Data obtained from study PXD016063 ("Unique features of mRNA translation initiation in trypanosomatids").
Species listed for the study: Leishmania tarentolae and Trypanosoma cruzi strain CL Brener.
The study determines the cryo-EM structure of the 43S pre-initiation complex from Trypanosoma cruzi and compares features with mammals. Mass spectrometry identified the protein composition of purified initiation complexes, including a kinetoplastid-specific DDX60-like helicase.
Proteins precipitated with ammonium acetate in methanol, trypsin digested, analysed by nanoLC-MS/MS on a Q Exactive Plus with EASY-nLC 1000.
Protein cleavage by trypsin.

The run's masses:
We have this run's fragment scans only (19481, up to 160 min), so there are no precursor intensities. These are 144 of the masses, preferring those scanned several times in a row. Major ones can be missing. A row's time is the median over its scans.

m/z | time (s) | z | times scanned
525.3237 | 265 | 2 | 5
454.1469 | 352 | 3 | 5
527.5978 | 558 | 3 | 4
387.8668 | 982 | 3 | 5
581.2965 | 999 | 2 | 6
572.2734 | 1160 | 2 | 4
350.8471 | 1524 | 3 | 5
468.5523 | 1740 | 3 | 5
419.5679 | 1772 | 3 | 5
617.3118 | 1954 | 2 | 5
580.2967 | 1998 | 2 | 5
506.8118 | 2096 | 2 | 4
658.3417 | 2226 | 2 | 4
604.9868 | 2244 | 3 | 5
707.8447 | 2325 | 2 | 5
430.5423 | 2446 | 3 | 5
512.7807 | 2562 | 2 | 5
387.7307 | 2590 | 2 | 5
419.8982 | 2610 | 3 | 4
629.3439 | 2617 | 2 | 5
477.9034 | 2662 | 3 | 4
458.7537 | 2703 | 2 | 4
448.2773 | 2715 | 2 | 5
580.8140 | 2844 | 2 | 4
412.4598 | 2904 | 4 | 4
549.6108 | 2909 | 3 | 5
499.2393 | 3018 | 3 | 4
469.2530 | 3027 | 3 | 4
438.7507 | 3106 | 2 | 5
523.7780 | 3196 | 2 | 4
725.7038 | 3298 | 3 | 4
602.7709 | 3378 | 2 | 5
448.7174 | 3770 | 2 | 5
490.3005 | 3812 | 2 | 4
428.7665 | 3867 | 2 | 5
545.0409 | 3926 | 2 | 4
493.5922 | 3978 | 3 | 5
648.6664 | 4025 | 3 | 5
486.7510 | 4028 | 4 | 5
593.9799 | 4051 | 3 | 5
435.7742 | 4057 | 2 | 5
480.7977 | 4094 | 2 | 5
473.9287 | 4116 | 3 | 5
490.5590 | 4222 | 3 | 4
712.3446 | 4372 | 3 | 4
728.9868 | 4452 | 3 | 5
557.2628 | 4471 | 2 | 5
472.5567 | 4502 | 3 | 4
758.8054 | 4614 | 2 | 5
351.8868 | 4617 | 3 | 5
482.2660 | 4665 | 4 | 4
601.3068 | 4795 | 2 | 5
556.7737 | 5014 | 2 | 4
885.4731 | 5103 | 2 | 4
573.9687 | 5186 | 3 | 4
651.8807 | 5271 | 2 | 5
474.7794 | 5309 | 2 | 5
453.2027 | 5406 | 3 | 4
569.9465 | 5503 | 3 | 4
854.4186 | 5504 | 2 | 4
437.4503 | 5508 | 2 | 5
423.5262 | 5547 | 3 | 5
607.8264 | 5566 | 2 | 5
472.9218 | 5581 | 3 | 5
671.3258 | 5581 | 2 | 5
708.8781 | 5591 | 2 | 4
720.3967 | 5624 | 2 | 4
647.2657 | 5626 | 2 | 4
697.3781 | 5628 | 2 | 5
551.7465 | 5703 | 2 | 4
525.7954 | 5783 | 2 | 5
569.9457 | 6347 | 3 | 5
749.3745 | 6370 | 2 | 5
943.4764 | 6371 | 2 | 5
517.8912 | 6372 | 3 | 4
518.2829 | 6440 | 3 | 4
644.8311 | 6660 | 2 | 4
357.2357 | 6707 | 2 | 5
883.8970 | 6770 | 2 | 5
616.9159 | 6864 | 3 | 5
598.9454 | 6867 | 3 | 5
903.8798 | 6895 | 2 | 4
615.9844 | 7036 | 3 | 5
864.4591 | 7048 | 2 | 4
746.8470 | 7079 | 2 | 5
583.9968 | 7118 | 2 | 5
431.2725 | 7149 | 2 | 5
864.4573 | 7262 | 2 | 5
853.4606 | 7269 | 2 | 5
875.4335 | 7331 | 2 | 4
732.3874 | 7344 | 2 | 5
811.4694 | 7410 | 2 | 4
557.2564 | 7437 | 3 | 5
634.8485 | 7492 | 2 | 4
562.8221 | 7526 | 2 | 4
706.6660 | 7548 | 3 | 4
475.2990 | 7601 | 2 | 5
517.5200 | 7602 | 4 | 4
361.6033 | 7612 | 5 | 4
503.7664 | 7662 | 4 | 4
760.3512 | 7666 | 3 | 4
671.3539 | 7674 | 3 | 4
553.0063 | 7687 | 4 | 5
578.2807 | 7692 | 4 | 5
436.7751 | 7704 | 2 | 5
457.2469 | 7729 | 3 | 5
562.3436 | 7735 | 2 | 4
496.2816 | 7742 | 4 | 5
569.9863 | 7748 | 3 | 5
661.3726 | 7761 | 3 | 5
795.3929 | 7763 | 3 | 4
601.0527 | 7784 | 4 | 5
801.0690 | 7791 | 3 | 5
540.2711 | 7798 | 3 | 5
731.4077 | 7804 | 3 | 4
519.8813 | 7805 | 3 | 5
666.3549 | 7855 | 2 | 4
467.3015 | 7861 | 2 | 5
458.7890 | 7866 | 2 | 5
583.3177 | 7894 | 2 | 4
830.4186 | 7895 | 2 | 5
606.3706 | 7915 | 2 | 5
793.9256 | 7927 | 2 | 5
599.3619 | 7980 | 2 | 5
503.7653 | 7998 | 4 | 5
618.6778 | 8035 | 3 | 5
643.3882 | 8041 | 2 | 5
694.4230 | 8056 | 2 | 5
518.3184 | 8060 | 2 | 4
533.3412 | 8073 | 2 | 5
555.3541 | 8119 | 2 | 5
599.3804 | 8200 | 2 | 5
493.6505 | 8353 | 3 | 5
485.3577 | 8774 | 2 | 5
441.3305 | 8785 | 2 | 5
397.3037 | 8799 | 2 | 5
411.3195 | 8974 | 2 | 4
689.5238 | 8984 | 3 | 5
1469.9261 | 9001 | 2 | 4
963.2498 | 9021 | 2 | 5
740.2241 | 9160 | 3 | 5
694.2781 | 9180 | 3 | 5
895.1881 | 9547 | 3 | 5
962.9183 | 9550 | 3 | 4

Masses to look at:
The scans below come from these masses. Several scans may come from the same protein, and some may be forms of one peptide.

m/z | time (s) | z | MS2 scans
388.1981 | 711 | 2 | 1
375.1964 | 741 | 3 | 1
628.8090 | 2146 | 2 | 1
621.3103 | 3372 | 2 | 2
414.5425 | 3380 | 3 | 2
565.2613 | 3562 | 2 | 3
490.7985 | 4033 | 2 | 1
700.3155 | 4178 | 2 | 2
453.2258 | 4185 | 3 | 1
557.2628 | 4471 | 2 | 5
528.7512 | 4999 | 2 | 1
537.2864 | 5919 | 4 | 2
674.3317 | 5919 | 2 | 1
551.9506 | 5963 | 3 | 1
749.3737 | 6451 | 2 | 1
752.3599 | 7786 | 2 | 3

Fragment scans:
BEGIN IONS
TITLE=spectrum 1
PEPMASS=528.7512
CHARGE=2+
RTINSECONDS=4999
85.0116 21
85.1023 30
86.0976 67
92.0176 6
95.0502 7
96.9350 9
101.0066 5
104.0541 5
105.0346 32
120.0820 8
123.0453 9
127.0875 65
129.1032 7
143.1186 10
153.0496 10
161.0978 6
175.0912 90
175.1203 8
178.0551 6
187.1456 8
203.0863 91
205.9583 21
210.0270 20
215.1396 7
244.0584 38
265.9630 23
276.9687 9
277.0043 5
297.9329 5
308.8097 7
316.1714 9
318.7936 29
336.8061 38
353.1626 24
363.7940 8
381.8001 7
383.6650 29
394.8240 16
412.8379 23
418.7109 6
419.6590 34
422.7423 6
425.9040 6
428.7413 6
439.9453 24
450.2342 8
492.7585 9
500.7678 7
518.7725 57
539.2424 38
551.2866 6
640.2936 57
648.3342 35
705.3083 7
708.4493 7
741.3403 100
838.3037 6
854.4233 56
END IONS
Suggested sequence: AMLTTGCGFR
Estimated confidence: very strong
From: Ribosomal protein S27, putative (Tc00.1047053506963.14, Q4DN73, Trypanosoma cruzi)
Interpreted peaks:
| m/z | ion |
|---|---|
| 86.0976 | Imm-L/I |
| 104.0541 | Imm-M |
| 120.0820 | Imm-F |
| 175.0912 | a2 |
| 175.1203 | y1 |
| 187.1456 | int LT-CO |
| 203.0863 | b2 |
| 215.1396 | int LT |
| 316.1714 | b3 |
| 418.7109 | y8-H2O²⁺ |
| 539.2424 | y5 |
| 640.2936 | y6 |
| 741.3403 | y7 |
| 854.4233 | y8 |

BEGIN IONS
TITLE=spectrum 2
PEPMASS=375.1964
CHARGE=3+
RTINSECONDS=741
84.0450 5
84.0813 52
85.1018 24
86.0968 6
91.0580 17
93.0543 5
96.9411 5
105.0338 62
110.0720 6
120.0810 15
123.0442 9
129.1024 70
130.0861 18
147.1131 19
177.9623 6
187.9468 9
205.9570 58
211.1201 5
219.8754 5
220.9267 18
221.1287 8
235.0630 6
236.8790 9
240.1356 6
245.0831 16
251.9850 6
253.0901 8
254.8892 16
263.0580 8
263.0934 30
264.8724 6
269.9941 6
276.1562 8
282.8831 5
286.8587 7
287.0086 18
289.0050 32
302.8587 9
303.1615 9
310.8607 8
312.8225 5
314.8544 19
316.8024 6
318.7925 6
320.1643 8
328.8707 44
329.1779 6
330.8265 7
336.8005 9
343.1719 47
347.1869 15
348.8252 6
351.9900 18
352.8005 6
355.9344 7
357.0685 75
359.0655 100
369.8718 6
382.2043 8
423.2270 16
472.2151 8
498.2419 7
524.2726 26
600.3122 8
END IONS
Suggested sequence: ARDEKTFEK
Estimated confidence: very strong
From: Mitochondrial SSU ribosomal protein (Tc00.1047053504153.190, Q4E2R4, Trypanosoma cruzi)
Interpreted peaks:
| m/z | ion |
|---|---|
| 84.0450 | Imm-E-H2O |
| 84.0813 | Imm-K-NH3 |
| 120.0810 | Imm-F |
| 129.1024 | y1-H2O |
| 130.0861 | y1-NH3 |
| 147.1131 | y1 |
| 211.1201 | b2-NH3 |
| 276.1562 | y2 |
| 343.1719 | b3 |
| 382.2043 | y6-H2O²⁺ |
| 423.2270 | y3 |
| 472.2151 | b4 |
| 524.2726 | y4 |
| 600.3122 | b5 |

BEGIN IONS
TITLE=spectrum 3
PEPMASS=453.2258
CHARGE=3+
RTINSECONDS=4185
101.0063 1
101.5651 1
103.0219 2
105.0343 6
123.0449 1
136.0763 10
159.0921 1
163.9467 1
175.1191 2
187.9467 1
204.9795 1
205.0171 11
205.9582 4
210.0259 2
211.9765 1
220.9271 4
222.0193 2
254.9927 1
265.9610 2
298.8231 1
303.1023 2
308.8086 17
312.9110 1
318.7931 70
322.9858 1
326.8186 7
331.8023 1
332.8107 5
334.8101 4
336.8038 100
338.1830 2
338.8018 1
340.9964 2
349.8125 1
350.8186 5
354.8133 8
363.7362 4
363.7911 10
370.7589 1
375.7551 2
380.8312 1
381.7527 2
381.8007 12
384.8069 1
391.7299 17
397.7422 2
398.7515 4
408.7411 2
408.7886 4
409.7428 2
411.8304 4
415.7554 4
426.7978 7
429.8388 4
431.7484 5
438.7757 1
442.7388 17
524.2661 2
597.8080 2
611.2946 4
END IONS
Suggested sequence: YLRGEQSWYR
Estimated confidence: strong
From: Uncharacterized protein (Tc00.1047053509945.20, Q4CT24, Trypanosoma cruzi)
Interpreted peaks:
| m/z | ion |
|---|---|
| 136.0763 | Imm-Y |
| 159.0921 | Imm-W |
| 175.1191 | y1 |
| 338.1830 | y2 |
| 524.2661 | y3 |
| 597.8080 | y9²⁺ |
| 611.2946 | y4 |

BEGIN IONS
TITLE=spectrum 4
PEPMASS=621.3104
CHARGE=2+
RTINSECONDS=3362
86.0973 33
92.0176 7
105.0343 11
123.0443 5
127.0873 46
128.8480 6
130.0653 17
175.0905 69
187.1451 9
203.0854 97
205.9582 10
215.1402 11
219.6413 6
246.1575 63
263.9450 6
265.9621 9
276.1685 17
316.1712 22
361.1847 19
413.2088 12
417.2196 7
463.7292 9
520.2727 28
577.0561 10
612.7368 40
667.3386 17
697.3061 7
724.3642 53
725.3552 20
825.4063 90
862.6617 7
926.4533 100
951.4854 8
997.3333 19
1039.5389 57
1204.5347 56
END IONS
Relative to scan 1, this peptide measures about 185.12 Da heavier. Recurring here: scan 1's b2 and b3. Shifted by that mass: that scan's y5 to 724.3642 (y6 here), y6 to 825.4063 (y7 here), y7 to 926.4533 (y8 here), y8 to 1039.5389 (y9 here).
Suggested sequence: AMLTTGC[+57.0215]GFRK
Estimated confidence: very strong
From: Ribosomal protein S27, putative (Tc00.1047053506963.14, Q4DN73, Trypanosoma cruzi)
Interpreted peaks:
| m/z | ion |
|---|---|
| 86.0973 | Imm-L/I |
| 175.0905 | a2 |
| 187.1451 | int LT-CO |
| 203.0854 | b2 |
| 215.1402 | int LT |
| 316.1712 | b3 |
| 413.2088 | y7²⁺ |
| 417.2196 | b4 |
| 463.7292 | y8²⁺ |
| 520.2727 | y9²⁺ |
| 667.3386 | y5 |
| 724.3642 | y6 |
| 825.4063 | y7 |
| 926.4533 | y8 |
| 1039.5389 | y9 |

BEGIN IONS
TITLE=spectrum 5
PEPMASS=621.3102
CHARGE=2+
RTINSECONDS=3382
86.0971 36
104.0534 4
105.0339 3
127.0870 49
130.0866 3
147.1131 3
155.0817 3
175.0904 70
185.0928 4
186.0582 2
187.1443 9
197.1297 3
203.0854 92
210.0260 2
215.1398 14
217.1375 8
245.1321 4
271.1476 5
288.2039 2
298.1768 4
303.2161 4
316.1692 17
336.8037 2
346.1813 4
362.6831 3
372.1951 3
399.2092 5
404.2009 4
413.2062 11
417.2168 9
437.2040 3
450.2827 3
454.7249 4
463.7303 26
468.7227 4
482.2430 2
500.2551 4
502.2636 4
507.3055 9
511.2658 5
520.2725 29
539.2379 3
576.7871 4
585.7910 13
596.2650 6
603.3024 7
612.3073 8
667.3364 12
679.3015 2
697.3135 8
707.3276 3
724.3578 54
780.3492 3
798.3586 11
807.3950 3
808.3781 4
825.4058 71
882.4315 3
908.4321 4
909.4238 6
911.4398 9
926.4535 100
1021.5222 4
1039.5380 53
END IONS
The same precursor as scan 4 and at about the same time. Recurring here: that scan's y5, y6, y7, y7²⁺, y8, y8²⁺, y9 and y9²⁺.
Suggested sequence: AMLTTGC[+57.0215]GFRK
Estimated confidence: very strong
From: Ribosomal protein S27, putative (Tc00.1047053506963.14, Q4DN73, Trypanosoma cruzi)
Interpreted peaks:
| m/z | ion |
|---|---|
| 86.0971 | Imm-L/I |
| 104.0534 | Imm-M |
| 130.0866 | y1-NH3 |
| 147.1131 | y1 |
| 175.0904 | a2 |
| 187.1443 | int LT-CO |
| 197.1297 | int LT-H2O |
| 203.0854 | b2 |
| 215.1398 | int LT |
| 217.1375 | int ML-CO |
| 245.1321 | int ML |
| 303.2161 | y2 |
| 316.1692 | b3 |
| 346.1813 | int MLT |
| 362.6831 | y6²⁺ |
| 399.2092 | b4-H2O |
| 404.2009 | y7-H2O²⁺ |
| 413.2062 | y7²⁺ |
| 417.2168 | b4 |
| 450.2827 | y3 |
| 454.7249 | y8-H2O²⁺ |
| 463.7303 | y8²⁺ |
| 500.2551 | b5-H2O |
| 507.3055 | y4 |
| 511.2658 | y9-H2O²⁺ |
| 520.2725 | y9²⁺ |
| 576.7871 | y10-H2O²⁺ |
| 585.7910 | y10²⁺ |
| 612.3073 | precursor-H2O²⁺ |
| 667.3364 | y5 |
| 707.3276 | y6-NH3 |
| 724.3578 | y6 |
| 807.3950 | y7-H2O |
| 808.3781 | y7-NH3 |
| 825.4058 | y7 |
| 909.4238 | y8-NH3 |
| 926.4535 | y8 |
| 1021.5222 | y9-H2O |
| 1039.5380 | y9 |

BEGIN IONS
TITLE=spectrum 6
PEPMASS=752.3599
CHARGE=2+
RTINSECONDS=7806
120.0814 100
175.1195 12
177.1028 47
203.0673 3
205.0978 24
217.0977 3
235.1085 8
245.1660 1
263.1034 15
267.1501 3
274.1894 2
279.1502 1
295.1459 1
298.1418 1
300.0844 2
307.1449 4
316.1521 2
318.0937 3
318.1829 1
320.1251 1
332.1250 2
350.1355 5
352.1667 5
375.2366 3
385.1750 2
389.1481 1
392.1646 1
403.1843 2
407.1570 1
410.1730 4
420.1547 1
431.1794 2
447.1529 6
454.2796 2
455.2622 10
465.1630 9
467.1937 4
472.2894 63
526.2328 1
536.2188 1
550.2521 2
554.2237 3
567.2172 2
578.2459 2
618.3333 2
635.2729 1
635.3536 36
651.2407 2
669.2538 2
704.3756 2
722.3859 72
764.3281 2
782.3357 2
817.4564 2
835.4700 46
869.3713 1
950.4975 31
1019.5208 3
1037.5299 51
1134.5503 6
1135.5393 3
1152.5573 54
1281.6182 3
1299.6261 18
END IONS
Suggested sequence: GFFDSDLSYPTVR
Estimated confidence: very strong
From: Ribosomal protein S27, putative (Tc00.1047053506963.14, Q4DN73, Trypanosoma cruzi)
Interpreted peaks:
| m/z | ion |
|---|---|
| 120.0814 | Imm-F |
| 175.1195 | y1 |
| 177.1028 | a2 |
| 203.0673 | int DS |
| 205.0978 | b2 |
| 235.1085 | int FD-CO |
| 263.1034 | int FD |
| 267.1501 | int FF-CO |
| 274.1894 | y2 |
| 295.1459 | int FF |
| 298.1418 | int SDL-H2O |
| 300.0844 | int DSD-H2O |
| 316.1521 | int SDL |
| 318.0937 | int DSD |
| 332.1250 | int FDS-H2O |
| 350.1355 | int FDS |
| 352.1667 | b3 |
| 375.2366 | y3 |
| 403.1843 | int SDLS |
| 410.1730 | int FFD |
| 431.1794 | int DSDL |
| 454.2796 | y4-H2O |
| 455.2622 | y4-NH3 |
| 465.1630 | int FDSD |
| 467.1937 | b4 |
| 472.2894 | y4 |
| 526.2328 | a5 |
| 536.2188 | b5-H2O |
| 554.2237 | b5 |
| 635.3536 | y5 |
| 651.2407 | b6-H2O |
| 669.2538 | b6 |
| 704.3756 | y6-H2O |
| 722.3859 | y6 |
| 764.3281 | b7-H2O |
| 782.3357 | b7 |
| 817.4564 | y7-H2O |
| 835.4700 | y7 |
| 869.3713 | b8 |
| 950.4975 | y8 |
| 1019.5208 | y9-H2O |
| 1037.5299 | y9 |
| 1134.5503 | y10-H2O |
| 1135.5393 | y10-NH3 |
| 1152.5573 | y10 |
| 1281.6182 | y11-H2O |
| 1299.6261 | y11 |

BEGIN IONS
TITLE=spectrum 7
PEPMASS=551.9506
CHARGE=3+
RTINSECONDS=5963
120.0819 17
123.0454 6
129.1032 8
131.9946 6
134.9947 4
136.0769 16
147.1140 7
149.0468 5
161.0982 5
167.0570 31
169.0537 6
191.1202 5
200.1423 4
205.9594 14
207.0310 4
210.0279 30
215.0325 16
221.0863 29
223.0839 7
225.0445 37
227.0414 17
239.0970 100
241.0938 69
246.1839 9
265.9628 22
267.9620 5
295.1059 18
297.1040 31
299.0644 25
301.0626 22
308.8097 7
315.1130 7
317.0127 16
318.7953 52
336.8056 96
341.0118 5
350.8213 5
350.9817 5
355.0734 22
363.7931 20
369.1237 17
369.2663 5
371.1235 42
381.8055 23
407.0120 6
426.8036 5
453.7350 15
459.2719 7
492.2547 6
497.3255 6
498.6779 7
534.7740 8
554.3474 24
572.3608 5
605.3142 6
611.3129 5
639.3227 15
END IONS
Suggested sequence: RLVQGPNSYFMDVK
Estimated confidence: strong
From: Ribosomal protein S27, putative (Tc00.1047053506963.14, Q4DN73, Trypanosoma cruzi)
Interpreted peaks:
| m/z | ion |
|---|---|
| 120.0819 | Imm-F |
| 129.1032 | y1-H2O |
| 136.0769 | Imm-Y |
| 147.1140 | y1 |
| 246.1839 | y2 |
| 369.2663 | b3 |
| 492.2547 | y4 |
| 497.3255 | b4 |
| 554.3474 | b5 |
| 639.3227 | y5 |

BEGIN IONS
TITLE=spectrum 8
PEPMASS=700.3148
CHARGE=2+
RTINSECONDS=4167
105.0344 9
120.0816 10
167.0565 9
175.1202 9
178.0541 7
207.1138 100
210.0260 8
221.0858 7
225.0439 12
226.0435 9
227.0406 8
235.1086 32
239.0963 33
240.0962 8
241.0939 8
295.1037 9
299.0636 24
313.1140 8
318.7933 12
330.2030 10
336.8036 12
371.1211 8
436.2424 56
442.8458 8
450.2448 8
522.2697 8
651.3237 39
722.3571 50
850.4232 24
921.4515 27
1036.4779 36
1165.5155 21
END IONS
Suggested sequence: SFEDAQASNFQR
Estimated confidence: very strong
From: Mitochondrial SSU ribosomal protein (Tc00.1047053504153.190, Q4E2R4, Trypanosoma cruzi)
Interpreted peaks:
| m/z | ion |
|---|---|
| 120.0816 | Imm-F |
| 175.1202 | y1 |
| 207.1138 | a2 |
| 235.1086 | b2 |
| 450.2448 | y3 |
| 651.3237 | y5 |
| 722.3571 | y6 |
| 850.4232 | y7 |
| 921.4515 | y8 |
| 1036.4779 | y9 |
| 1165.5155 | y10 |

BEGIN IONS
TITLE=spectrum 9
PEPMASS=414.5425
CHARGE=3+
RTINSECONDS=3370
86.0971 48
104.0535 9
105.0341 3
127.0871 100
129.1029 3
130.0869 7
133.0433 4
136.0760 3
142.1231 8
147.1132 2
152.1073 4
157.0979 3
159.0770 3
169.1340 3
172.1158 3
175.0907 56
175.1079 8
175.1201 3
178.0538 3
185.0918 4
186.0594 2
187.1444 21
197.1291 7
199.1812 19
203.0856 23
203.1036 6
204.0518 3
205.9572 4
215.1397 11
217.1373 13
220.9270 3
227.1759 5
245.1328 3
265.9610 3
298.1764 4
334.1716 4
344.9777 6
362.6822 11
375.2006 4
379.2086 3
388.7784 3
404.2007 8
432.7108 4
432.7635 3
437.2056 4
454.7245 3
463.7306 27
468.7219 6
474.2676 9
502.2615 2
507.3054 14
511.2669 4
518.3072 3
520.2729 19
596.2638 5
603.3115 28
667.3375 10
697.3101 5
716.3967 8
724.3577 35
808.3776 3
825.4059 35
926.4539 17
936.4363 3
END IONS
The same neutral mass as scan 5, at another charge and at about the same time. The peaks in common include that scan's y4, y5, y6, y6²⁺, y7, y8, y8²⁺ and y9²⁺.
Suggested sequence: AMLTTGC[+57.0215]GFRK
Estimated confidence: very strong
From: Ribosomal protein S27, putative (Tc00.1047053506963.14, Q4DN73, Trypanosoma cruzi)
Interpreted peaks:
| m/z | ion |
|---|---|
| 86.0971 | Imm-L/I |
| 104.0535 | Imm-M |
| 129.1029 | y1-H2O |
| 130.0869 | y1-NH3 |
| 133.0433 | Imm-C(cam) |
| 147.1132 | y1 |
| 159.0770 | int TG |
| 175.0907 | a2 |
| 175.1079 | int TT-CO |
| 185.0918 | int TT-H2O |
| 187.1444 | int LT-CO |
| 197.1291 | int LT-H2O |
| 203.0856 | b2 |
| 203.1036 | int TT |
| 215.1397 | int LT |
| 217.1373 | int ML-CO |
| 245.1328 | int ML |
| 334.1716 | y5²⁺ |
| 362.6822 | y6²⁺ |
| 404.2007 | y7-H2O²⁺ |
| 454.7245 | y8-H2O²⁺ |
| 463.7306 | y8²⁺ |
| 507.3054 | y4 |
| 511.2669 | y9-H2O²⁺ |
| 520.2729 | y9²⁺ |
| 667.3375 | y5 |
| 724.3577 | y6 |
| 808.3776 | y7-NH3 |
| 825.4059 | y7 |
| 926.4539 | y8 |

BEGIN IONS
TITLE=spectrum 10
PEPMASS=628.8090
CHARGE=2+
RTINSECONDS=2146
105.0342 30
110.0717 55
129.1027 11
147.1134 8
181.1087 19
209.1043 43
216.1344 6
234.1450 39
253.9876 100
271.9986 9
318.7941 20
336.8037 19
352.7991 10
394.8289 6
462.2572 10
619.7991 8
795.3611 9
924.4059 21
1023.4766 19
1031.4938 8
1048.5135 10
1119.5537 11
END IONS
Suggested sequence: HAQETLDEVSK
Estimated confidence: very strong
From: Mitochondrial SSU ribosomal protein (Tc00.1047053504153.190, Q4E2R4, Trypanosoma cruzi)
Interpreted peaks:
| m/z | ion |
|---|---|
| 110.0717 | Imm-H |
| 129.1027 | y1-H2O |
| 147.1134 | y1 |
| 181.1087 | a2 |
| 209.1043 | b2 |
| 216.1344 | y2-H2O |
| 234.1450 | y2 |
| 462.2572 | y4 |
| 619.7991 | precursor-H2O²⁺ |
| 795.3611 | b7 |
| 924.4059 | b8 |
| 1023.4766 | b9 |
| 1031.4938 | y9-NH3 |
| 1048.5135 | y9 |
| 1119.5537 | y10 |

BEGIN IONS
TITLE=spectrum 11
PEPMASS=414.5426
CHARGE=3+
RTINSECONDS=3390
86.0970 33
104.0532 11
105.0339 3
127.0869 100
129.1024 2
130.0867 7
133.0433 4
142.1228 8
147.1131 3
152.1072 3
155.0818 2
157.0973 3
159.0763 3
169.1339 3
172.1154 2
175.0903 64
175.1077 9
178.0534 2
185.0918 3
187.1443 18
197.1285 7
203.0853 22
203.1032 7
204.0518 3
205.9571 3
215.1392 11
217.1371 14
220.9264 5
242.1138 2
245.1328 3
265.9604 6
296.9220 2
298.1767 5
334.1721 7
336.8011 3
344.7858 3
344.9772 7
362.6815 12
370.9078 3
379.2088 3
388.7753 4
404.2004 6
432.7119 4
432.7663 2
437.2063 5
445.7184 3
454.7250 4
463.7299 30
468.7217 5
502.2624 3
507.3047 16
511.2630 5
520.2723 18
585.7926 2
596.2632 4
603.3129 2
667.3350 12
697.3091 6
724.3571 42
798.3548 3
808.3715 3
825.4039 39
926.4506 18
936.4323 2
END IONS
Same neutral mass as scan 5, at another charge and at about the same time. The peaks in common include scan 5's y5, y6, y6²⁺, y7, y8, y8²⁺, y9²⁺ and y10²⁺.
Suggested sequence: AMLTTGC[+57.0215]GFRK
Estimated confidence: very strong
From: Ribosomal protein S27, putative (Tc00.1047053506963.14, Q4DN73, Trypanosoma cruzi)
Interpreted peaks:
| m/z | ion |
|---|---|
| 86.0970 | Imm-L/I |
| 104.0532 | Imm-M |
| 129.1024 | y1-H2O |
| 130.0867 | y1-NH3 |
| 133.0433 | Imm-C(cam) |
| 147.1131 | y1 |
| 159.0763 | int TG |
| 175.0903 | a2 |
| 175.1077 | int TT-CO |
| 185.0918 | int TT-H2O |
| 187.1443 | int LT-CO |
| 197.1285 | int LT-H2O |
| 203.0853 | b2 |
| 203.1032 | int TT |
| 215.1392 | int LT |
| 217.1371 | int ML-CO |
| 245.1328 | int ML |
| 334.1721 | y5²⁺ |
| 362.6815 | y6²⁺ |
| 404.2004 | y7-H2O²⁺ |
| 454.7250 | y8-H2O²⁺ |
| 463.7299 | y8²⁺ |
| 507.3047 | y4 |
| 511.2630 | y9-H2O²⁺ |
| 520.2723 | y9²⁺ |
| 585.7926 | y10²⁺ |
| 667.3350 | y5 |
| 724.3571 | y6 |
| 808.3715 | y7-NH3 |
| 825.4039 | y7 |
| 926.4506 | y8 |

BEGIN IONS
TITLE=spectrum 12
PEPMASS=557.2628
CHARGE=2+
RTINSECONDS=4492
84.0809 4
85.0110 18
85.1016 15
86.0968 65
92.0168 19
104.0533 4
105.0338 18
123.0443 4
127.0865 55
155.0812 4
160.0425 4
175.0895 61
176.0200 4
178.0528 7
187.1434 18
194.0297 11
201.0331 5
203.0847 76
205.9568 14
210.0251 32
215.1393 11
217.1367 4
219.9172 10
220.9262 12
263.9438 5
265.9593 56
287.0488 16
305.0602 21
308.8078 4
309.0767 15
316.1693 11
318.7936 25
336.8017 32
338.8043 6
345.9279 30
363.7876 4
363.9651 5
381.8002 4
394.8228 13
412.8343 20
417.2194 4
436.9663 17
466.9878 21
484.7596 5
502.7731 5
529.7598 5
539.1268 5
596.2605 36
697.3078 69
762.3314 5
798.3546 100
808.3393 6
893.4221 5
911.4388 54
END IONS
Compared with scan 1, this peptide measures about 57.02 Da heavier. Recurring here: scan 1's b2 and b3. Shifted by that mass: scan 1's y5 to 596.2605, y6 to 697.3078, y7 to 798.3546, y8 to 911.4388.
Suggested sequence: AMLTTGC[+57.0215]GFR
Estimated confidence: strong
From: Ribosomal protein S27, putative (Tc00.1047053506963.14, Q4DN73, Trypanosoma cruzi)
Interpreted peaks:
| m/z | ion |
|---|---|
| 86.0968 | Imm-L/I |
| 104.0533 | Imm-M |
| 175.0895 | a2 |
| 187.1434 | int LT-CO |
| 203.0847 | b2 |
| 215.1393 | int LT |
| 316.1693 | b3 |
| 417.2194 | b4 |
| 596.2605 | y5 |
| 697.3078 | y6 |
| 798.3546 | y7 |
| 893.4221 | y8-H2O |
| 911.4388 | y8 |

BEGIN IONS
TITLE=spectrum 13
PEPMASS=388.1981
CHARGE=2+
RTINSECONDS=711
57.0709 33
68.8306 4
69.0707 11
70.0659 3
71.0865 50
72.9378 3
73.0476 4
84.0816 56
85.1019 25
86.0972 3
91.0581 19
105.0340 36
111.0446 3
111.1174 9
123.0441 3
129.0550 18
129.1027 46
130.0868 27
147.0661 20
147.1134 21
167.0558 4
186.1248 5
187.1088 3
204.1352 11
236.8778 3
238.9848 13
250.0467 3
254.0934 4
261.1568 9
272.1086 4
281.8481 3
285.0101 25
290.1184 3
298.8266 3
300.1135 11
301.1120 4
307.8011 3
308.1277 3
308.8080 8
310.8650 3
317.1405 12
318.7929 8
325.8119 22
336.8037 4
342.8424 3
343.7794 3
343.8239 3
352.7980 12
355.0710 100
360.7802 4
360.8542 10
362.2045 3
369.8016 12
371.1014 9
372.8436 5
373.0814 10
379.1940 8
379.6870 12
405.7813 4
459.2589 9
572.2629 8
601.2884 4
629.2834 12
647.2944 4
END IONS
Suggested sequence: C[+57.0215]RPTGGK
Estimated confidence: very strong
From: Ribosomal protein S27, putative (Tc00.1047053506963.14, Q4DN73, Trypanosoma cruzi)
Interpreted peaks:
| m/z | ion |
|---|---|
| 70.0659 | Imm-P |
| 84.0816 | Imm-K-NH3 |
| 129.1027 | y1-H2O |
| 130.0868 | y1-NH3 |
| 147.1134 | y1 |
| 186.1248 | y2-H2O |
| 187.1088 | y2-NH3 |
| 204.1352 | y2 |
| 261.1568 | y3 |
| 300.1135 | b2-NH3 |
| 317.1405 | b2 |
| 362.2045 | y4 |
| 379.1940 | precursor-H2O²⁺ |
| 379.6870 | precursor-NH3²⁺ |
| 459.2589 | y5 |
| 572.2629 | b5 |
| 601.2884 | a6 |
| 629.2834 | b6 |

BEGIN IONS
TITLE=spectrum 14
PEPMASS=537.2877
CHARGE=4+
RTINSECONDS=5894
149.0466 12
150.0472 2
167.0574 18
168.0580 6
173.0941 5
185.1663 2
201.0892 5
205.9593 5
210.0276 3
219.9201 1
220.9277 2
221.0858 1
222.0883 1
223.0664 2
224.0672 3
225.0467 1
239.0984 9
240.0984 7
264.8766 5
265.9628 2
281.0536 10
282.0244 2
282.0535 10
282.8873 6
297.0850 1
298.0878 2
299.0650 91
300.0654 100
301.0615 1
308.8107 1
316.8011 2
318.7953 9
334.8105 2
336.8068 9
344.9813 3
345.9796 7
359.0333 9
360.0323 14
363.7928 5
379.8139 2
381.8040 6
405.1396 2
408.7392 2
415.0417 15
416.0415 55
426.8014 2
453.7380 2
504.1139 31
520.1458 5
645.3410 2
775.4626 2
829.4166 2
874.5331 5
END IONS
Suggested sequence: no peptide assigned

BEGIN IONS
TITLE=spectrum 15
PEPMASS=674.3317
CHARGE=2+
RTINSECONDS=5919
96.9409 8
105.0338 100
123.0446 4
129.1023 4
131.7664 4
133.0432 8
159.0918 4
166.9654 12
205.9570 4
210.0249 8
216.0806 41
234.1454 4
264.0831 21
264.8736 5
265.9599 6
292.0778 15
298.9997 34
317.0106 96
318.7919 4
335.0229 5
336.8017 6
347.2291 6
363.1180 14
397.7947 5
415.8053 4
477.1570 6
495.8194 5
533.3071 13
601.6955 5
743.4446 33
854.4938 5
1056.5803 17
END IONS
Suggested sequence: C[+57.0215]MANQPLWLSK
Estimated confidence: very strong
From: Uncharacterized protein (Tc00.1047053509945.20, Q4CT24, Trypanosoma cruzi)
Interpreted peaks:
| m/z | ion |
|---|---|
| 129.1023 | y1-H2O |
| 133.0432 | a1 |
| 159.0918 | Imm-W |
| 234.1454 | y2 |
| 264.0831 | a2 |
| 292.0778 | b2 |
| 347.2291 | y3 |
| 363.1180 | b3 |
| 477.1570 | b4 |
| 533.3071 | y4 |
| 743.4446 | y6 |
| 1056.5803 | y9 |

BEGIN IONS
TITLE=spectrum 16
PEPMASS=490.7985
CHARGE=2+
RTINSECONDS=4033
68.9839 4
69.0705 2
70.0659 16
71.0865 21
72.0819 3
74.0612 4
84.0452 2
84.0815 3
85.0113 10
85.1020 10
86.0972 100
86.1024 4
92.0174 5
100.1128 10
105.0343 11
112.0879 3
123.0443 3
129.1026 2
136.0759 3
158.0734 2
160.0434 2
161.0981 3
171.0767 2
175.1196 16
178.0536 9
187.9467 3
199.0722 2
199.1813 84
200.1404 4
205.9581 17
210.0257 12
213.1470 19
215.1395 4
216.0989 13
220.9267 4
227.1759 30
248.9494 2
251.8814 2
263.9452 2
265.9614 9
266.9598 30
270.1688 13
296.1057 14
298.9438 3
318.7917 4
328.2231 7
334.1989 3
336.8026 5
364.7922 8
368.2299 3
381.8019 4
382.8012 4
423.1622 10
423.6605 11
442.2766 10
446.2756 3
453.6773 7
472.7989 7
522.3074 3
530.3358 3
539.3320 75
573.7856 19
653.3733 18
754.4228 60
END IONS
Suggested sequence: LITNPGPLR
Estimated confidence: very strong
From: Mitochondrial SSU ribosomal protein (Tc00.1047053504153.190, Q4E2R4, Trypanosoma cruzi)
Interpreted peaks:
| m/z | ion |
|---|---|
| 70.0659 | Imm-P |
| 74.0612 | Imm-T |
| 86.0972 | Imm-L/I |
| 112.0879 | Imm-R-NH3 |
| 175.1196 | y1 |
| 199.1813 | a2 |
| 215.1395 | int IT |
| 216.0989 | int TN |
| 227.1759 | b2 |
| 270.1688 | y5²⁺ |
| 328.2231 | b3 |
| 368.2299 | y3-NH3 |
| 442.2766 | y4 |
| 522.3074 | y5-NH3 |
| 539.3320 | y5 |
| 653.3733 | y6 |
| 754.4228 | y7 |

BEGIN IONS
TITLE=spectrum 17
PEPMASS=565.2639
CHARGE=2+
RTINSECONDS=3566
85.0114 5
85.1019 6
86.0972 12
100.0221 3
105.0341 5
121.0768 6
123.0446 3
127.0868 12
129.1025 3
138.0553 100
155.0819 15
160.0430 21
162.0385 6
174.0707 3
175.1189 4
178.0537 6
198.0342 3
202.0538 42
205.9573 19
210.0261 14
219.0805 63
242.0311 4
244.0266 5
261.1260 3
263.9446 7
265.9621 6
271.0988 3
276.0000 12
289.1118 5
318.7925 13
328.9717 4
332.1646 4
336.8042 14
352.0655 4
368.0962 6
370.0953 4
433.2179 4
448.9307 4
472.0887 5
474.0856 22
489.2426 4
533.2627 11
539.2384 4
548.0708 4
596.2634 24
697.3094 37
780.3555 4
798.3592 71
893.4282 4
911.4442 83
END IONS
Relative to scan 12, this peptide measures about 16.00 Da heavier. Recurring here: scan 12's y5, y6, y7 and y8. Moved by the same mass: scan 12's b2 to 219.0805, b3 to 332.1646, b4 to 433.2179.
Suggested sequence: AM[+15.9949]LTTGC[+57.0215]GFR
Estimated confidence: strong
From: Ribosomal protein S27, putative (Tc00.1047053506963.14, Q4DN73, Trypanosoma cruzi)
Interpreted peaks:
| m/z | ion |
|---|---|
| 86.0972 | Imm-L/I |
| 155.0819 | b2-CH4SO |
| 175.1189 | y1 |
| 219.0805 | b2 |
| 261.1260 | int M[+15.9949]L |
| 332.1646 | b3 |
| 433.2179 | b4 |
| 533.2627 | precursor-CH4SO²⁺ |
| 539.2384 | y4 |
| 596.2634 | y5 |
| 697.3094 | y6 |
| 780.3555 | y7-H2O |
| 798.3592 | y7 |
| 893.4282 | y8-H2O |
| 911.4442 | y8 |

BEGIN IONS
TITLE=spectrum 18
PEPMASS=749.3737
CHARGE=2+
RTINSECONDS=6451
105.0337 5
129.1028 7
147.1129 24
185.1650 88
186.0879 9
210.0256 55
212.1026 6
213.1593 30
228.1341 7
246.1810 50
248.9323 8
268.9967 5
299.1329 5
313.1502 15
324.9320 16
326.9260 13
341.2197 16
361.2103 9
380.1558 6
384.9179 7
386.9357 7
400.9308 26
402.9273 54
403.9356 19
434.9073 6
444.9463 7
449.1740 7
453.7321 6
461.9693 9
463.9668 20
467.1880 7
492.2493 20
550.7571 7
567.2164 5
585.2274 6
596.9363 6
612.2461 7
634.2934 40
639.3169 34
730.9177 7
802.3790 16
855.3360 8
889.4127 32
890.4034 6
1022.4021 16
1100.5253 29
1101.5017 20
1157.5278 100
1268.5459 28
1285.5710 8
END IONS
Relative to scan 7, the neutral mass is about 156.10 Da lighter. The peaks in common include that scan's y1, y2, y4 and y5. Shifted by that mass: scan 7's b4 to 341.2197 (b3 here).
Suggested sequence: LVQGPNSYFMDVK
Estimated confidence: very strong
From: Ribosomal protein S27, putative (Tc00.1047053506963.14, Q4DN73, Trypanosoma cruzi)
Interpreted peaks:
| m/z | ion |
|---|---|
| 129.1028 | y1-H2O |
| 147.1129 | y1 |
| 185.1650 | a2 |
| 186.0879 | int QG |
| 212.1026 | int PN |
| 213.1593 | b2 |
| 228.1341 | int VQ |
| 246.1810 | y2 |
| 299.1329 | int PNS |
| 341.2197 | b3 |
| 361.2103 | y3 |
| 492.2493 | y4 |
| 550.7571 | y9²⁺ |
| 634.2934 | y11-H2O²⁺ |
| 639.3169 | y5 |
| 802.3790 | y6 |
| 889.4127 | y7 |
| 1157.5278 | y10 |

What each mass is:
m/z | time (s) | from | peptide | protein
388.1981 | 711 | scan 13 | C[+57.0215]RPTGGK | Ribosomal protein S27, putative (Q4DN73)
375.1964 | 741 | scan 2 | ARDEKTFEK | Mitochondrial SSU ribosomal protein (Q4E2R4)
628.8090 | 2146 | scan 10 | HAQETLDEVSK | Mitochondrial SSU ribosomal protein (Q4E2R4)
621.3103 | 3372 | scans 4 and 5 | AMLTTGC[+57.0215]GFRK | Ribosomal protein S27, putative (Q4DN73)
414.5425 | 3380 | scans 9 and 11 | AMLTTGC[+57.0215]GFRK | Ribosomal protein S27, putative (Q4DN73)
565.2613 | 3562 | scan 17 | AM[+15.9949]LTTGC[+57.0215]GFR | Ribosomal protein S27, putative (Q4DN73)
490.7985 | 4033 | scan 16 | LITNPGPLR | Mitochondrial SSU ribosomal protein (Q4E2R4)
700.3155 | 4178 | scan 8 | SFEDAQASNFQR | Mitochondrial SSU ribosomal protein (Q4E2R4)
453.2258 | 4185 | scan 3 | YLRGEQSWYR | Uncharacterized protein (Q4CT24)
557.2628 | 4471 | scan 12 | AMLTTGC[+57.0215]GFR | Ribosomal protein S27, putative (Q4DN73)
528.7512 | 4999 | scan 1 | AMLTTGCGFR | Ribosomal protein S27, putative (Q4DN73)
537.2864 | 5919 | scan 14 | no label | -
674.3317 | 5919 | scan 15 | C[+57.0215]MANQPLWLSK | Uncharacterized protein (Q4CT24)
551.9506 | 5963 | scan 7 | RLVQGPNSYFMDVK | Ribosomal protein S27, putative (Q4DN73)
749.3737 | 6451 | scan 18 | LVQGPNSYFMDVK | Ribosomal protein S27, putative (Q4DN73)
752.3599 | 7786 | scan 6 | GFFDSDLSYPTVR | Ribosomal protein S27, putative (Q4DN73)

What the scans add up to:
- Scans 1, 4, 5, 6, 7, 9, 11, 12, 13, 17 and 18: 6 peptides of Ribosomal protein S27, putative (Tc00.1047053506963.14, Q4DN73, Trypanosoma cruzi). These scans cover residues 2-14, 24-37 and 65-82 of its 86 residues.
- Scans 2, 8, 10 and 16: 4 peptides of Mitochondrial SSU ribosomal protein (Tc00.1047053504153.190, Q4E2R4, Trypanosoma cruzi). These scans cover residues 61-78, 158-168 and 536-547 of its 714 residues.
- Scans 3 and 15: 2 peptides of Uncharacterized protein (Tc00.1047053509945.20, Q4CT24, Trypanosoma cruzi). These scans cover residues 173-183 and 299-308 of its 408 residues.